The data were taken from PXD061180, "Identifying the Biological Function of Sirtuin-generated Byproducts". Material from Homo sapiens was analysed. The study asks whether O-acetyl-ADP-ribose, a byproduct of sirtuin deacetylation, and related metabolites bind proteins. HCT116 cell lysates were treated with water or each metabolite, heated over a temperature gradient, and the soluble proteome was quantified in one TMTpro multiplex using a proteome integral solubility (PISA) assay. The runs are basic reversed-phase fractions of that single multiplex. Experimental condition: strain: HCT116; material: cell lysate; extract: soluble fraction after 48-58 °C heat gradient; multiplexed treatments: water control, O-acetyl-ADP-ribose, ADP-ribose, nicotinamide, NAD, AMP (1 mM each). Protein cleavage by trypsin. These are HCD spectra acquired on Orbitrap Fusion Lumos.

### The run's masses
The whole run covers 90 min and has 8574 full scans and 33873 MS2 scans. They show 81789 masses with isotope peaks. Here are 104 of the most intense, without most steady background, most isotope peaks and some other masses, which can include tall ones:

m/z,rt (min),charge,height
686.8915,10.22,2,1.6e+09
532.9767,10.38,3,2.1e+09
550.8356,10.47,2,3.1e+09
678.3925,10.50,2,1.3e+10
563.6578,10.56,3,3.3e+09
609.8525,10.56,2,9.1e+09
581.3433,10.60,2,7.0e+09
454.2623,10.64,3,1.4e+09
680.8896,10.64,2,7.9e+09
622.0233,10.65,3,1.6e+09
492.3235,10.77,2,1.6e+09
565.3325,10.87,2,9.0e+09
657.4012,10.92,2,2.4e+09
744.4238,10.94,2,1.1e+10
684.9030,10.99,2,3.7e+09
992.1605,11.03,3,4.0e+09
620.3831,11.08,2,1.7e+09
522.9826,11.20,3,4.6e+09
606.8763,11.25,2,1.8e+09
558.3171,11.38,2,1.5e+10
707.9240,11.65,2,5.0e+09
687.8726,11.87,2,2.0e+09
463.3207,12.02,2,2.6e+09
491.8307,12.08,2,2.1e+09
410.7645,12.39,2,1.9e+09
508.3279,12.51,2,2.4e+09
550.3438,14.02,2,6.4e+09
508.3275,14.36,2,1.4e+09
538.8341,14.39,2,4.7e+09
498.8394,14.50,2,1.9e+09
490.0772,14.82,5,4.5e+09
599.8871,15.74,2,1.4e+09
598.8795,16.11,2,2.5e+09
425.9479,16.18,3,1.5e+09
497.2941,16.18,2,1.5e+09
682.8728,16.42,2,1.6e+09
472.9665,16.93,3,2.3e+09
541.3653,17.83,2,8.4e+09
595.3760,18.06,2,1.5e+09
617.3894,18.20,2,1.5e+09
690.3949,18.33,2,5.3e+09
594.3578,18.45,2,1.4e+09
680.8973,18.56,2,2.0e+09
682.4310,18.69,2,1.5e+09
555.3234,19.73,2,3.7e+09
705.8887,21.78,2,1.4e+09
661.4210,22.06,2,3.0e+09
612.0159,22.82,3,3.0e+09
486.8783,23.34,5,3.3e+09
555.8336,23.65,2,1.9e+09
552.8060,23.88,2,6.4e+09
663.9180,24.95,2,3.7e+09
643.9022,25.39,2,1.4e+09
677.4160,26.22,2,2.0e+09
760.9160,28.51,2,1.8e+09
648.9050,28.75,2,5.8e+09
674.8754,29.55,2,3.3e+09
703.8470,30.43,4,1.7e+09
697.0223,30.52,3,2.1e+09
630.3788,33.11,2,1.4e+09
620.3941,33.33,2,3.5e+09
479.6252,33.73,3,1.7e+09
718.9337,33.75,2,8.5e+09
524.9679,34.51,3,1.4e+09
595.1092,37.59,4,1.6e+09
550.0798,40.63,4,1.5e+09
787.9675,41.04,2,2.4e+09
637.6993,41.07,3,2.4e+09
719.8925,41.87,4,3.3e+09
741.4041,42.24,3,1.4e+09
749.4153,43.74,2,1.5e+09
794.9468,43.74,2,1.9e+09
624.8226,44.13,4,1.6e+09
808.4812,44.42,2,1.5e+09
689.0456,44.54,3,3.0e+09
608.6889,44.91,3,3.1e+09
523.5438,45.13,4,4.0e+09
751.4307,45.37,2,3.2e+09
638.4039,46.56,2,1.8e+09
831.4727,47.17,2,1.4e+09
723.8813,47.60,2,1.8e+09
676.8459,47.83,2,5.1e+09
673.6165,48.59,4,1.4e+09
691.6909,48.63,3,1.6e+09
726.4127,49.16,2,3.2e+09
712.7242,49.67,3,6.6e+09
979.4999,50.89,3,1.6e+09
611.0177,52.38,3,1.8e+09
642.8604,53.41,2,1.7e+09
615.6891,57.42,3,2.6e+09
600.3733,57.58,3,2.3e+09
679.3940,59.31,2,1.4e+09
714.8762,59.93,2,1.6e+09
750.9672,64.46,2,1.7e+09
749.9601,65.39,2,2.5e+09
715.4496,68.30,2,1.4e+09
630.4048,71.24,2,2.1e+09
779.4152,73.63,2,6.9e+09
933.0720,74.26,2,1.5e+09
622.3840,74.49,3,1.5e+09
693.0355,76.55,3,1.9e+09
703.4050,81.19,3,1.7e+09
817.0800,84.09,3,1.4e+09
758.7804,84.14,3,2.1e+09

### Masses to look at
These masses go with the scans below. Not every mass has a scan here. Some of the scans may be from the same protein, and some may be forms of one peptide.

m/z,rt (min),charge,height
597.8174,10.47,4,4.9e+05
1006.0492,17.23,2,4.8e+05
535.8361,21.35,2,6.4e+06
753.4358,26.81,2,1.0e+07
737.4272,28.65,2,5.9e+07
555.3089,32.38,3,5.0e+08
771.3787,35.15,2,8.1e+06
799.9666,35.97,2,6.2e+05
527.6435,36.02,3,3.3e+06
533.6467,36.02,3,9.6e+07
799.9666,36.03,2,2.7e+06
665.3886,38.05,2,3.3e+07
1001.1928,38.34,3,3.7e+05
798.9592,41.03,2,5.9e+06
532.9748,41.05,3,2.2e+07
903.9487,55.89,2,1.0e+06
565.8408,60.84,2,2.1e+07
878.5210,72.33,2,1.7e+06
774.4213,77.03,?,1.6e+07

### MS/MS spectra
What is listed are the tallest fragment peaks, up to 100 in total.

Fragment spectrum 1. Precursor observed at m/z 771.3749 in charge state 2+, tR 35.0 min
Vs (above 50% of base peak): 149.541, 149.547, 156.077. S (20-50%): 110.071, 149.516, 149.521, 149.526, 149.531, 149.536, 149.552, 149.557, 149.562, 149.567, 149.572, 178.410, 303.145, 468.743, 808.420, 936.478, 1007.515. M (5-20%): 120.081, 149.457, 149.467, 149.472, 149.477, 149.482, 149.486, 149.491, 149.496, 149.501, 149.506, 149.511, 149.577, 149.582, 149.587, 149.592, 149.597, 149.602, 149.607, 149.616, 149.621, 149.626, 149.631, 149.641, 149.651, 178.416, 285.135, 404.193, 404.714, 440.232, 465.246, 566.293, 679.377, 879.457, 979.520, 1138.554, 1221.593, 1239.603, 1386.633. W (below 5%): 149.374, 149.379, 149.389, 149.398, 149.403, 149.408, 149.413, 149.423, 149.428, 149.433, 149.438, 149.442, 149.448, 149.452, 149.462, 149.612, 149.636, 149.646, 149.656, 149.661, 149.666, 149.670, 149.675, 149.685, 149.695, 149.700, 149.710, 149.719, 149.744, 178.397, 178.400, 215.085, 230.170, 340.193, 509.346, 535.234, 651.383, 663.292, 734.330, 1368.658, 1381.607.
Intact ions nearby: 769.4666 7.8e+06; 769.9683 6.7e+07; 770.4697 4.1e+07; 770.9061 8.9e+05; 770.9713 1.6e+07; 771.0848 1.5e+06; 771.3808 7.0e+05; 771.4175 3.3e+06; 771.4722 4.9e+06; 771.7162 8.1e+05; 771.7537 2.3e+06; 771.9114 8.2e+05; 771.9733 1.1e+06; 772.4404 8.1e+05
Matches:
1) [+304.2071]-C[+57.0215]TLEAGAMTFH - very strong
Peak annotations: 110.071 is H immonium | 120.081 is F immonium | 156.077 is y1 | 285.135 is y2-H2O | 303.145 is y2 | 404.193 is y3 | 465.246 is b1 | 535.234 is y4 | 566.293 is b2 | 651.383 is a3 | 663.292 is y6 | 679.377 is b3 | 734.330 is y7 | 808.420 is b4 | 879.457 is b5 | 936.478 is b6 | 979.520 is a7 | 1007.515 is b7 | 1138.554 is b8 | 1221.593 is b9-H2O | 1239.603 is b9 | 1368.658 is b10-H2O

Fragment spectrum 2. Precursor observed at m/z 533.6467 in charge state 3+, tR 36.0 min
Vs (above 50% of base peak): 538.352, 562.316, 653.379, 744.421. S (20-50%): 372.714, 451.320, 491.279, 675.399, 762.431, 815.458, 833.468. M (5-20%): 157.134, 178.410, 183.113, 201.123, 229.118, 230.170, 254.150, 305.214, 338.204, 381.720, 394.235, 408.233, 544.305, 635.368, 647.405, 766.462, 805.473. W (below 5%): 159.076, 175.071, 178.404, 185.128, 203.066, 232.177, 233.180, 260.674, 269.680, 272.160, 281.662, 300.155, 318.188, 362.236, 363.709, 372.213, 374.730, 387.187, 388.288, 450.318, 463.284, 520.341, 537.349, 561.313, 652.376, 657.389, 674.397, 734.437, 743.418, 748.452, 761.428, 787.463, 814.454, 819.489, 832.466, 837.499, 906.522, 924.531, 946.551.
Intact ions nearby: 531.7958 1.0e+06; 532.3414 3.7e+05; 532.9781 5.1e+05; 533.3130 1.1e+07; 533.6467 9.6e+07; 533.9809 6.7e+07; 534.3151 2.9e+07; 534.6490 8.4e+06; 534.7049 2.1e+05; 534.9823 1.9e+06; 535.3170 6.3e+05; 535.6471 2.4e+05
Matches:
1) [+304.2071]-GEALSALDSK[+304.2071] - very strong
Peak annotations: 157.134 is int(AL-CO) | 159.076 is int(SA) | 175.071 is int(DS-CO) | 183.113 is int(LS-H2O) | 185.128 is int(AL) | 201.123 is int(LS) | 203.066 is int(DS) | 229.118 is int(LD) | 254.150 is int(ALS-H2O) | 260.674 is y2-H2O++ | 269.680 is y2++ | 272.160 is int(ALS) | 300.155 is int(ALD) | 305.214 is whole tag | 318.188 is y3-H2O++ | 362.236 is b1 | 374.730 is y4-H2O++ | 387.187 is int(SALD) | 451.320 is y1 | 463.284 is a2 | 491.279 is b2 | 520.341 is y2-H2O | 538.352 is y2 | 544.305 is b3-H2O | 562.316 is b3 | 635.368 is y3-H2O | 647.405 is a4 | 653.379 is y3 | 657.389 is b4-H2O | 675.399 is b4 | 734.437 is a5 | 744.421 is b5-H2O | 748.452 is y4-H2O | 762.431 is b5 | 766.462 is y4 | 805.473 is a6 | 815.458 is b6-H2O | 819.489 is y5-H2O | 833.468 is b6 | 837.499 is y5 | 906.522 is y6-H2O | 924.531 is y6 | 946.551 is b7

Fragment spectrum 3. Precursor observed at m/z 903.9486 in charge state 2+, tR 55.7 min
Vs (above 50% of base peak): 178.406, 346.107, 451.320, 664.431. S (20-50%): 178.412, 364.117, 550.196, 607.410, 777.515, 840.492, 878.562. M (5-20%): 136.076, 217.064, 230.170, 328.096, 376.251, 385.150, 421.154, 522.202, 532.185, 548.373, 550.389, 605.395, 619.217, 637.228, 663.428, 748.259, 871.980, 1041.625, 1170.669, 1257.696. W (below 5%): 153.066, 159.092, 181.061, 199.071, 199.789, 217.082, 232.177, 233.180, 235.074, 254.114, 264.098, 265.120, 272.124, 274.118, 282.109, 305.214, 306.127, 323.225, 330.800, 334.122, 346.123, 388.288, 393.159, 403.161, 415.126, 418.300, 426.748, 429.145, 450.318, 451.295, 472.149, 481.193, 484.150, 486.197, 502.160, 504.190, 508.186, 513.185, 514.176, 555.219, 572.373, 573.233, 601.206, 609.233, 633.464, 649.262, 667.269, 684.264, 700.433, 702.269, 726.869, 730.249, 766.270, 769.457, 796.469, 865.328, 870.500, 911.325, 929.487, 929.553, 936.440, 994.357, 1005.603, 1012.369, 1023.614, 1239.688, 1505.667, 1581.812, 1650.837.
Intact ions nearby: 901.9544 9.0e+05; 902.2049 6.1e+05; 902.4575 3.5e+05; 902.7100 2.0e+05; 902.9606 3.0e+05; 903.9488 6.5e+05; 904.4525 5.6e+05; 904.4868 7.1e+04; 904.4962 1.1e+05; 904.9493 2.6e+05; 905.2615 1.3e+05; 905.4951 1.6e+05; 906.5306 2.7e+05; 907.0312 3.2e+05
Matches:
1) [+42.0106]-SSM[+15.9949]WSEYTIGGVK[+304.2071] - very strong
Peak annotations: 136.076 is Y immonium | 159.092 is W immonium | 199.071 is b2-H2O | 217.064 is int(SM[+15.9949]-H2O) | 217.082 is b2 | 235.074 is int(SM[+15.9949]) | 265.120 is int(YT) | 274.118 is int(WS) | 305.214 is whole tag | 306.127 is int(M[+15.9949]W-CO) | 334.122 is int(M[+15.9949]W) | 346.107 is b3-H2O | 364.117 is b3 | 385.150 is int(WSE-H2O) | 403.161 is int(WSE) | 421.154 is int(SM[+15.9949]W) | 451.320 is y1 | 481.193 is int(SEYT) | 486.197 is b4-CH4SO | 508.186 is int(SM[+15.9949]WS) | 522.202 is a4 | 532.185 is b4-H2O | 550.196 is b4 | 550.389 is y2 | 573.233 is b5-CH4SO | 607.410 is y3 | 609.233 is a5 | 619.217 is b5-H2O | 637.228 is b5 | 664.431 is y4 | 702.269 is b6-CH4SO | 748.259 is b6-H2O | 766.270 is b6 | 777.515 is y5 | 878.562 is y6 | 911.325 is b7-H2O | 1012.369 is b8-H2O | 1023.614 is y7-H2O | 1041.625 is y7 | 1170.669 is y8 | 1239.688 is y9-H2O | 1257.696 is y9

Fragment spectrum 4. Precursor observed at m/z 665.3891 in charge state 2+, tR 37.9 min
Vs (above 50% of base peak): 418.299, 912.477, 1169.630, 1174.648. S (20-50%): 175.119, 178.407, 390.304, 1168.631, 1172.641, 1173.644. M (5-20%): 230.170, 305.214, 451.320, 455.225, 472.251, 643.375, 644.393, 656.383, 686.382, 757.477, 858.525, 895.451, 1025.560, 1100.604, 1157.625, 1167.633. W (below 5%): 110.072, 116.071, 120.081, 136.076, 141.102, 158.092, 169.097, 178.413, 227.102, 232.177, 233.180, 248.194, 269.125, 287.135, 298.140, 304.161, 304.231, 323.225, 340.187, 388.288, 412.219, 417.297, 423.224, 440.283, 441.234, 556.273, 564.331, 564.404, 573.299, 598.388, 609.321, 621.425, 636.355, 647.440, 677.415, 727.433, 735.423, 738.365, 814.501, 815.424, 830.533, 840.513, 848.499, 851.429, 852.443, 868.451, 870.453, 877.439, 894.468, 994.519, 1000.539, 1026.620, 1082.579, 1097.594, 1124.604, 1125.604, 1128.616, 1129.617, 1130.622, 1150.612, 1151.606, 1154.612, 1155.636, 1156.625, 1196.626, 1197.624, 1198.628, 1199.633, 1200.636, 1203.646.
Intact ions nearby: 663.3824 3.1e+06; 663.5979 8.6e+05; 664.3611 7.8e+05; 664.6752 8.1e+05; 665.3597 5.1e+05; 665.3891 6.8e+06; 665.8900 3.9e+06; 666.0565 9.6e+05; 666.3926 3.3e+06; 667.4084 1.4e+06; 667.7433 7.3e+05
Matches:
1) [+304.2071]-LPELTPAER - very strong
Peak annotations: 141.102 is int(PA-CO) | 158.092 is y1-NH3 | 169.097 is int(PA) | 175.119 is y1 | 227.102 is int(PE) | 287.135 is y2-NH3 | 298.140 is int(PAE) | 304.161 is y2 | 305.214 is whole tag | 340.187 is int(PEL) | 390.304 is a1 | 418.299 is b1 | 441.234 is int(PELT) | 455.225 is y4-NH3 | 472.251 is y4 | 556.273 is y5-NH3 | 573.299 is y5 | 609.321 is int(PELTPA) | 644.393 is b3 | 656.383 is prec-H2O++ | 686.382 is y6 | 757.477 is b4 | 815.424 is y7 | 830.533 is a5 | 840.513 is b5-H2O | 858.525 is b5 | 894.468 is y8-H2O | 895.451 is y8-NH3 | 912.477 is y8 | 1026.620 is b7

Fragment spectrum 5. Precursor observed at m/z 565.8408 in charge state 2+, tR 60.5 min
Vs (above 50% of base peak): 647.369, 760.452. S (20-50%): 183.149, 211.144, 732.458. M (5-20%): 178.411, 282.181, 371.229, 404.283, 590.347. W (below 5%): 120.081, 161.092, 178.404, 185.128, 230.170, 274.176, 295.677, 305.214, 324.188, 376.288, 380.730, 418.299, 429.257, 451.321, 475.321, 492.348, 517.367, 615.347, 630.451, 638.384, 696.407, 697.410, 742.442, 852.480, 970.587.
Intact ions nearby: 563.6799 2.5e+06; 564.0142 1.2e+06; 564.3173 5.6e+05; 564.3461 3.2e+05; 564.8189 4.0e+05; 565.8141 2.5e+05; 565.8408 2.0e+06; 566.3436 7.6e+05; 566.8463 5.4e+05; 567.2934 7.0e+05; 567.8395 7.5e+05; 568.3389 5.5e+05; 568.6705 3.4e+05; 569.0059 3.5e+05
Matches:
1) [+304.2071]-VADGLPLAA - very strong
Peak annotations: 161.092 is y2 | 183.149 is int(LP-CO) | 185.128 is int(LA) | 211.144 is int(LP) | 274.176 is y3 | 282.181 is int(PLA) | 305.214 is whole tag | 371.229 is y4 | 376.288 is a1 | 404.283 is b1 | 475.321 is b2 | 590.347 is b3 | 647.369 is b4 | 732.458 is a5 | 742.442 is b5-H2O | 760.452 is b5 | 970.587 is b7

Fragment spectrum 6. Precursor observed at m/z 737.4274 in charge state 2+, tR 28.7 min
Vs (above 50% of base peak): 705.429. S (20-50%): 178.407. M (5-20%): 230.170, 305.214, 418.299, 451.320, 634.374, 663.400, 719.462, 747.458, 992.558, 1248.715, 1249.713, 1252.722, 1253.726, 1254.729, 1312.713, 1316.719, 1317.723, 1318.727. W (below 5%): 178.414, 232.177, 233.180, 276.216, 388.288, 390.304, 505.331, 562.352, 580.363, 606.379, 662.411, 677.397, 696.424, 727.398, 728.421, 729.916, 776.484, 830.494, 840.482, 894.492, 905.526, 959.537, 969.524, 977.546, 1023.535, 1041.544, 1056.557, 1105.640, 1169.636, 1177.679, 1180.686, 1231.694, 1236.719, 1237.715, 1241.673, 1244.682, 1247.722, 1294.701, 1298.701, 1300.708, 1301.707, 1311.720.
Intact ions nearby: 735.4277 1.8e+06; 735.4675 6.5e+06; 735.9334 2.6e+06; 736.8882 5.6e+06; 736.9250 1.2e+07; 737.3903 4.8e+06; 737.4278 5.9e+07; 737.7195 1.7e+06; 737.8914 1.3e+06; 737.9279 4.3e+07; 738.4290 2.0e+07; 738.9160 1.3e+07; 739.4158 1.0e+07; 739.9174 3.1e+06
Matches:
1) [+304.2071]-LSEIM[+15.9949]EK[+304.2071] - very strong
Peak annotations: 305.214 is whole tag | 390.304 is a1 | 418.299 is b1 | 451.320 is y1 | 505.331 is b2 | 562.352 is y2-H2O | 580.363 is y2 | 606.379 is a3 | 634.374 is b3 | 663.400 is y3-CH4SO | 705.429 is prec-CH4SO++ | 719.462 is a4 | 727.398 is y3 | 728.421 is prec-H2O++ | 747.458 is b4 | 776.484 is y4-CH4SO | 830.494 is b5-CH4SO | 840.482 is y4 | 894.492 is b5 | 905.526 is y5-CH4SO | 959.537 is b6-CH4SO | 969.524 is y5 | 992.558 is y6-CH4SO | 1023.535 is b6 | 1056.557 is y6

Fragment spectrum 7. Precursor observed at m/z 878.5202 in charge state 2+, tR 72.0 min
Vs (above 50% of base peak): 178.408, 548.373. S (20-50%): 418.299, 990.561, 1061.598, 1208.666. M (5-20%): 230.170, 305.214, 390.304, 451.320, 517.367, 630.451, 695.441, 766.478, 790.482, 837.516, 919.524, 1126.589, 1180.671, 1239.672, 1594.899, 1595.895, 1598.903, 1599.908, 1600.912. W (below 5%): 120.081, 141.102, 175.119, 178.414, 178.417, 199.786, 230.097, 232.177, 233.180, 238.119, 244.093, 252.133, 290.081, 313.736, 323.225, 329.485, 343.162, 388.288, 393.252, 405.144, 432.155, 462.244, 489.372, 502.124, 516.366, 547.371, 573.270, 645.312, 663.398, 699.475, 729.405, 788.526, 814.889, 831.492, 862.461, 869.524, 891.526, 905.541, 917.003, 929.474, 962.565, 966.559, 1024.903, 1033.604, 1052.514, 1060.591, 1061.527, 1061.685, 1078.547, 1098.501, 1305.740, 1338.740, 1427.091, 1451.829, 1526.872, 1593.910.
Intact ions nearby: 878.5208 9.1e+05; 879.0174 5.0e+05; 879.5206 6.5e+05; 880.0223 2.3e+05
Matches:
1) [+304.2071]-LVLC[+57.0215]EAAFPK[+304.2071] - very strong
Peak annotations: 120.081 is F immonium | 290.081 is int(C[+57.0215]E) | 305.214 is whole tag | 390.304 is a1 | 418.299 is b1 | 432.155 is int(C[+57.0215]EAA) | 451.320 is y1 | 489.372 is a2 | 517.367 is b2 | 548.373 is y2 | 630.451 is b3 | 695.441 is y3 | 766.478 is y4 | 790.482 is b4 | 837.516 is y5 | 891.526 is a5 | 919.524 is b5 | 962.565 is a6 | 966.559 is y6 | 990.561 is b6 | 1033.604 is a7 | 1061.598 is b7 | 1126.589 is y7 | 1180.671 is a8 | 1208.666 is b8 | 1239.672 is y8 | 1338.740 is y9

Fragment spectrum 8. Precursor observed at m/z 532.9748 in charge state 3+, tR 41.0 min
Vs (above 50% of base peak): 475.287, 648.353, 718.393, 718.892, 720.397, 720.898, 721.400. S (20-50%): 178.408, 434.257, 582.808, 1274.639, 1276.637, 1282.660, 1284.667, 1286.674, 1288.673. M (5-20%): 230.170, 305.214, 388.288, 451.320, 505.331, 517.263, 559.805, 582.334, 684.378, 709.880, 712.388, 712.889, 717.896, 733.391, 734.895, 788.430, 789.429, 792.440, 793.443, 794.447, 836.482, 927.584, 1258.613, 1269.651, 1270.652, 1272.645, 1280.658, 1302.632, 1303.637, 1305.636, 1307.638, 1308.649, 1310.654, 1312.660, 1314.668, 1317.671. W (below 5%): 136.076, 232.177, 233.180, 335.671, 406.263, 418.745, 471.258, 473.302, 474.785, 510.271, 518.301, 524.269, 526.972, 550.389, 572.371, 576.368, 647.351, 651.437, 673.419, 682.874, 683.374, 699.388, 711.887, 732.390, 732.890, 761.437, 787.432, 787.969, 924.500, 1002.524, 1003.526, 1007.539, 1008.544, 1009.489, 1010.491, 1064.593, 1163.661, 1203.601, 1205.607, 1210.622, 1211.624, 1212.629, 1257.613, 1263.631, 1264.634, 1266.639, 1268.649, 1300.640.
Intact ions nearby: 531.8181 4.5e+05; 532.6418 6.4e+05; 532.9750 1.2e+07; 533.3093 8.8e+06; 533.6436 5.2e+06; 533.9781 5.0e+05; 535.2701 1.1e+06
Matches:
1) [+304.2071]-IDDIDGNVK[+304.2071] - strong
Peak annotations: 305.214 is whole tag | 418.745 is y5++ | 451.320 is y1 | 475.287 is y6++ | 505.331 is a2 | 526.972 is prec-H2O+++ | 550.389 is y2 | 648.353 is b3 | 761.437 is b4 | 836.482 is y5 | 1064.593 is y7

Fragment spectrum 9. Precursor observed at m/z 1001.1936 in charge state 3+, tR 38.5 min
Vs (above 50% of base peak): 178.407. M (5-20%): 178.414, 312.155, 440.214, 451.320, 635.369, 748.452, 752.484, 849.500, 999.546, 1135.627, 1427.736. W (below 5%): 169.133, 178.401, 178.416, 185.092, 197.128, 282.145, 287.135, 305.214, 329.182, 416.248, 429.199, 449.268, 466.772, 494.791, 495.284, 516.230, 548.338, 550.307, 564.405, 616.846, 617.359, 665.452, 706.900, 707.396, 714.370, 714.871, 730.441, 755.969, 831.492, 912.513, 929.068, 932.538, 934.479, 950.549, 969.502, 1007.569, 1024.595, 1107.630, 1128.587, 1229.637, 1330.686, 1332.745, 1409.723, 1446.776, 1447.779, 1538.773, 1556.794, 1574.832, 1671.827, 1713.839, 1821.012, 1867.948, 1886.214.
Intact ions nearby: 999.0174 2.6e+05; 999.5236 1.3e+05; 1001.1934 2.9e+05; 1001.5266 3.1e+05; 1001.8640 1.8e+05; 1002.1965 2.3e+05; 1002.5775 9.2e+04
Matches:
1) [+304.2071]-GSVSLTTGQPVDQPTTESC[+57.0215]STLK[+304.2071] - very strong
Peak annotations: 169.133 is int(PV-CO) | 197.128 is int(PV) | 287.135 is int(TGQ) | 305.214 is whole tag | 312.155 is int(PVD) | 429.199 is int(PTTE) | 440.214 is int(QPVD) | 449.268 is b2 | 451.320 is y1 | 516.230 is int(PTTES) | 548.338 is b3 | 564.405 is y2 | 617.359 is b4-H2O | 635.369 is b4 | 665.452 is y3 | 714.370 is y10++ | 714.871 is y10++ iso1 | 730.441 is b5-H2O | 748.452 is b5 | 752.484 is y4 | 831.492 is b6-H2O | 849.500 is b6 | 912.513 is y5 | 932.538 is b7-H2O | 950.549 is b7 | 999.546 is y6 | 1007.569 is b8 | 1107.630 is a9 | 1128.587 is y7 | 1135.627 is b9 | 1229.637 is y8 | 1330.686 is y9 | 1409.723 is y10-H2O | 1427.736 is y10 | 1446.776 is b12 | 1447.779 is b12 iso1 | 1538.773 is y11-NH3 | 1574.832 is b13

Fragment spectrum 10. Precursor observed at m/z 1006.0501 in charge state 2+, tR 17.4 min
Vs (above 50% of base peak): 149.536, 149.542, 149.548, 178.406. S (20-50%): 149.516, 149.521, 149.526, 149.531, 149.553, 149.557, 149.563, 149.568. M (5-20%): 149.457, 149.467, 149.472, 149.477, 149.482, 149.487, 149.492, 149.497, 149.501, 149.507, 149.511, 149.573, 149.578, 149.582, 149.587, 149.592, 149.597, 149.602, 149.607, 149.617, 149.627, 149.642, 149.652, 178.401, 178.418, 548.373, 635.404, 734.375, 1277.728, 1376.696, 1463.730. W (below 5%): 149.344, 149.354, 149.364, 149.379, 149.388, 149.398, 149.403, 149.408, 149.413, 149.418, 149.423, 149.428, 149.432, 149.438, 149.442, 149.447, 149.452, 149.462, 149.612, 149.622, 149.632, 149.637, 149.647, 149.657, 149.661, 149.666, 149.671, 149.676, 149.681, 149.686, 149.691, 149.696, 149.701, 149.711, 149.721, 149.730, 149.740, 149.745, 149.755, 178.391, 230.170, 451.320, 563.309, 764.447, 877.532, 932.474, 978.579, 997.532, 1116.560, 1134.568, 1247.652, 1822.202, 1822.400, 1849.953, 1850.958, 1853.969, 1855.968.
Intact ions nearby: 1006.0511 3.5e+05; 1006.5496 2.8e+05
Matches:
1) [+304.2071]-GGGSGNPTTTIESPK[+304.2071] - strong
Peak annotations: 451.320 is y1 | 548.373 is y2 | 563.309 is b4 | 635.404 is y3 | 734.375 is b6 | 764.447 is y4 | 877.532 is y5 | 932.474 is b8 | 978.579 is y6 | 997.532 is prec-NH3++ | 1116.560 is b10-H2O | 1134.568 is b10 | 1247.652 is b11 | 1277.728 is y9 | 1376.696 is b12 | 1463.730 is b13

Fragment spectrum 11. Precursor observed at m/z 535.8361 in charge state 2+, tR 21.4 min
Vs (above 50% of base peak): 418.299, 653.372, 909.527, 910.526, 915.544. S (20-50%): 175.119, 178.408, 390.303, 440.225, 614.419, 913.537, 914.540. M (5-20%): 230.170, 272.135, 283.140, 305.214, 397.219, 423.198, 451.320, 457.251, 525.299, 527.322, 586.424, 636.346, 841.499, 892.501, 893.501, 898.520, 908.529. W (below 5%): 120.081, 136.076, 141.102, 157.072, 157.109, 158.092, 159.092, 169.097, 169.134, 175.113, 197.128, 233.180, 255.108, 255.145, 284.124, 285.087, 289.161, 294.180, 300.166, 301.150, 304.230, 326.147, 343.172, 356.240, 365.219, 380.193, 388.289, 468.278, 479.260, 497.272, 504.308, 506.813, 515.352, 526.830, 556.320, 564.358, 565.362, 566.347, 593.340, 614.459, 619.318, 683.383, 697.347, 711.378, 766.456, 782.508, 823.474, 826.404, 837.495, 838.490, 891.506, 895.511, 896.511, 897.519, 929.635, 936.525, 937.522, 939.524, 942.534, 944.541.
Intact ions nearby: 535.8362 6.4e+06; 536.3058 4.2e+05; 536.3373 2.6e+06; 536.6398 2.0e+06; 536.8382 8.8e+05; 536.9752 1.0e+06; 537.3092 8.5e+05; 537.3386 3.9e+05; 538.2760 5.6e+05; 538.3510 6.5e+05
Matches:
1) [+304.2071]-IPVPANR - strong
Peak annotations: 157.109 is y1-H2O | 158.092 is y1-NH3 | 175.119 is y1 | 272.135 is y2-NH3 | 283.140 is int(PAN) | 289.161 is y2 | 294.180 is int(PVP) | 305.214 is whole tag | 343.172 is y3-NH3 | 365.219 is int(PVPA) | 390.303 is a1 | 418.299 is b1 | 440.225 is y4-NH3 | 457.251 is y4 | 479.260 is int(PVPAN) | 515.352 is b2 | 526.830 is prec-H2O++ | 527.322 is prec-NH3++ | 556.320 is y5 | 586.424 is a3 | 614.419 is b3 | 636.346 is y6-NH3 | 653.372 is y6 | 782.508 is b5

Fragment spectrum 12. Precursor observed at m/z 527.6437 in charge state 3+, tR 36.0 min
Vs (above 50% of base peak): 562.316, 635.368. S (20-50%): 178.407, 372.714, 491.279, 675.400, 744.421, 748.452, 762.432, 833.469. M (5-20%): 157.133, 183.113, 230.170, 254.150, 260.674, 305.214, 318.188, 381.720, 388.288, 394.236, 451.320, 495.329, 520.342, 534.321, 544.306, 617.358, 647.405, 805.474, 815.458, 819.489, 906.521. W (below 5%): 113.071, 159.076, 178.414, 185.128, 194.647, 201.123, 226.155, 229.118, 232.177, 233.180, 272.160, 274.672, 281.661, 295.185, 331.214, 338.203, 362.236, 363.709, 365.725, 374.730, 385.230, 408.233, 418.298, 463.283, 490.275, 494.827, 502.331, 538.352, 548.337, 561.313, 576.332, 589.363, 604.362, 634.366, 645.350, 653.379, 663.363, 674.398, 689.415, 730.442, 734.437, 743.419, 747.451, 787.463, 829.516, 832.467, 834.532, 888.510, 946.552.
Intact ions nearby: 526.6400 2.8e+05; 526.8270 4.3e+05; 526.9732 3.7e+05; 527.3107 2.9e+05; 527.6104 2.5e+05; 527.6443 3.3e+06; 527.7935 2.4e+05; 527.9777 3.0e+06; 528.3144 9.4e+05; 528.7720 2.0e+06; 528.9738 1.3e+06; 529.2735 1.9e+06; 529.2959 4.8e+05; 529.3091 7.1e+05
Compared with scan 2, this peptide measures about 18.01 Da lighter. Recurring here: that scan's b1, b2, b3, b4, b5, b6, b7 and y1. Shifted by that mass, divided by the ion's charge: scan 2's y2 to 520.342, y2++ to 260.674, y3 to 635.368, y4 to 748.452, y5 to 819.489.
Matches:
1) [+304.2071]-GEALSALDS[-18.0106]K[+304.2071] - moderate
2) [+304.2071]-GEALSALD[-18.0106]SK[+304.2071] - very weak
Positional isomers that this scan does not fully resolve.
Peak annotations (first sequence): 157.133 is int(AL-CO) | 159.076 is int(SA) | 183.113 is int(LS-H2O) | 185.128 is int(AL) | 201.123 is int(LS) | 229.118 is int(LD) | 254.150 is int(ALS-H2O) | 260.674 is y2++ | 272.160 is int(ALS) | 305.214 is whole tag | 318.188 is y3++ | 362.236 is b1 | 365.725 is y4-H2O++ | 374.730 is y4++ | 451.320 is y1 | 463.283 is a2 | 491.279 is b2 | 502.331 is y2-H2O | 520.342 is y2 | 534.321 is a3 | 544.306 is b3-H2O | 562.316 is b3 | 617.358 is y3-H2O | 635.368 is y3 | 647.405 is a4 | 675.400 is b4 | 730.442 is y4-H2O | 734.437 is a5 | 744.421 is b5-H2O | 748.452 is y4 | 762.432 is b5 | 805.474 is a6 | 815.458 is b6-H2O | 819.489 is y5 | 833.469 is b6 | 888.510 is y6-H2O | 906.521 is y6 | 946.552 is b7

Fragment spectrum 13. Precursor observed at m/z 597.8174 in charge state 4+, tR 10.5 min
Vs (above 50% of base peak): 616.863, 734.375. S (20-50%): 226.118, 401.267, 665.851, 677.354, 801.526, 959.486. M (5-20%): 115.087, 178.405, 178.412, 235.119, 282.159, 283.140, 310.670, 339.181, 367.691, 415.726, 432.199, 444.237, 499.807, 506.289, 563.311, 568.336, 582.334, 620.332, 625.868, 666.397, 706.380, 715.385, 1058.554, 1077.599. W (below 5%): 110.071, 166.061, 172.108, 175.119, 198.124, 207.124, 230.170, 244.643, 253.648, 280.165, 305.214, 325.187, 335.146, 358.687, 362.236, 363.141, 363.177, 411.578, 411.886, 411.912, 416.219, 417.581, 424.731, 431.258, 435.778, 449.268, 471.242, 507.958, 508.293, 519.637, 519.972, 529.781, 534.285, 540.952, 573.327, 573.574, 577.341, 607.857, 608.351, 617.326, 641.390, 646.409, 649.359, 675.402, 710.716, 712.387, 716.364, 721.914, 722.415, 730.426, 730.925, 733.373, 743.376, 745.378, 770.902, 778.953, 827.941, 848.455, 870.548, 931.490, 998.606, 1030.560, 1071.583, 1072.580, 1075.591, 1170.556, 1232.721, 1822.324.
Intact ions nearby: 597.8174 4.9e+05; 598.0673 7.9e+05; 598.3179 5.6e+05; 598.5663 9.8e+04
Matches:
1) [+304.2071]-GSGGGGGPQVPHQS[+79.9663]PPK[+304.2071]R - very strong
Peak annotations: 110.071 is H immonium | 175.119 is y1 | 198.124 is int(PQ-CO) | 207.124 is int(PH-CO) | 226.118 is int(PQ) | 235.119 is int(PH) | 283.140 is int(GPQ) | 305.214 is whole tag | 325.187 is int(PQV) | 362.236 is b1 | 363.177 is int(PHQ) | 401.267 is y4++ | 411.886 is y7+++ | 431.258 is b2-H2O | 435.778 is y5-H3PO4++ | 444.237 is y8+++ | 449.268 is b2 | 499.807 is y6-H3PO4++ | 506.289 is b3 | 563.311 is b4 | 568.336 is y7-H3PO4++ | 573.327 is prec-H3PO4++++ | 573.574 is prec-H3PO4++++ iso1 | 616.863 is y8-H3PO4++ | 617.326 is y7++ | 620.332 is b5 | 649.359 is a6 | 665.851 is y8++ | 666.397 is y9-H3PO4++ | 677.354 is b6 | 706.380 is y9-H2O++ | 715.385 is y9++ | 716.364 is b7-H2O | 730.426 is y10-H3PO4++ | 730.925 is y10-H3PO4++ iso1 | 734.375 is b7 | 745.378 is b14-H3PO4++ | 770.902 is y10-NH3++ | 778.953 is y11-H3PO4++ | 801.526 is y4 | 827.941 is y11++ | 870.548 is y5-H3PO4 | 931.490 is a9 | 959.486 is b9 | 998.606 is y6-H3PO4 | 1030.560 is a10 | 1058.554 is b10 | 1232.721 is y8-H3PO4

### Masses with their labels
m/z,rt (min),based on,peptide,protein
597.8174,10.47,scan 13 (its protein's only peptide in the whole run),[+304.2071]-GSGGGGGPQVPHQS[+79.9663]PPK[+304.2071]R,FAM53C (rests on one peptide)
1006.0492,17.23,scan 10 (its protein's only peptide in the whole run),[+304.2071]-GGGSGNPTTTIESPK[+304.2071],PODXL (rests on one peptide)
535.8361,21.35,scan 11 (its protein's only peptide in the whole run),[+304.2071]-IPVPANR,PNO1 (rests on one peptide)
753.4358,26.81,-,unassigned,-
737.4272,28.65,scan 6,[+304.2071]-LSEIM[+15.9949]EK[+304.2071],AK1
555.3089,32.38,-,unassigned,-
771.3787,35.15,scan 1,[+304.2071]-C[+57.0215]TLEAGAMTFH,SEC22B
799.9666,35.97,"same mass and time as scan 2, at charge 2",[+304.2071]-GEALSALDSK[+304.2071],SEC22B
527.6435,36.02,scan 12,[+304.2071]-GEALSALDS[-18.0106]K[+304.2071] (site uncertain),SEC22B
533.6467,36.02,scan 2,[+304.2071]-GEALSALDSK[+304.2071],SEC22B
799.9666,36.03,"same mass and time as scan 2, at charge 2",[+304.2071]-GEALSALDSK[+304.2071],SEC22B
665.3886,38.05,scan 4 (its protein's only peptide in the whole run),[+304.2071]-LPELTPAER,GALT (rests on one peptide)
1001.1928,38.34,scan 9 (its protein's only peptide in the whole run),[+304.2071]-GSVSLTTGQPVDQPTTESC[+57.0215]STLK[+304.2071],ZNF644 (rests on one peptide)
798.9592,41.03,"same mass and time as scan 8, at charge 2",[+304.2071]-IDDIDGNVK[+304.2071],BRIP1
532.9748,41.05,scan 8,[+304.2071]-IDDIDGNVK[+304.2071],BRIP1
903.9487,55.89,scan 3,[+42.0106]-SSM[+15.9949]WSEYTIGGVK[+304.2071],BRIP1
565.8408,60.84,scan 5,[+304.2071]-VADGLPLAA,SEC22B
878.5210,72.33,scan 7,[+304.2071]-LVLC[+57.0215]EAAFPK[+304.2071],SEC22B
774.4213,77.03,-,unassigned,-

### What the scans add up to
- Scans 1, 2, 5, 7 and 12: 4 peptides of Vesicle-trafficking protein SEC22b (SEC22B, O75396). These scans cover residues 10-18, 52-62, 72-81 and 160-169 of its 215 residues.
- Scans 3 and 8: 2 peptides of Fanconi anemia group J protein (BRIP1, Q9BX63). These scans cover residues 2-14 and 1206-1214 of its 1249 residues.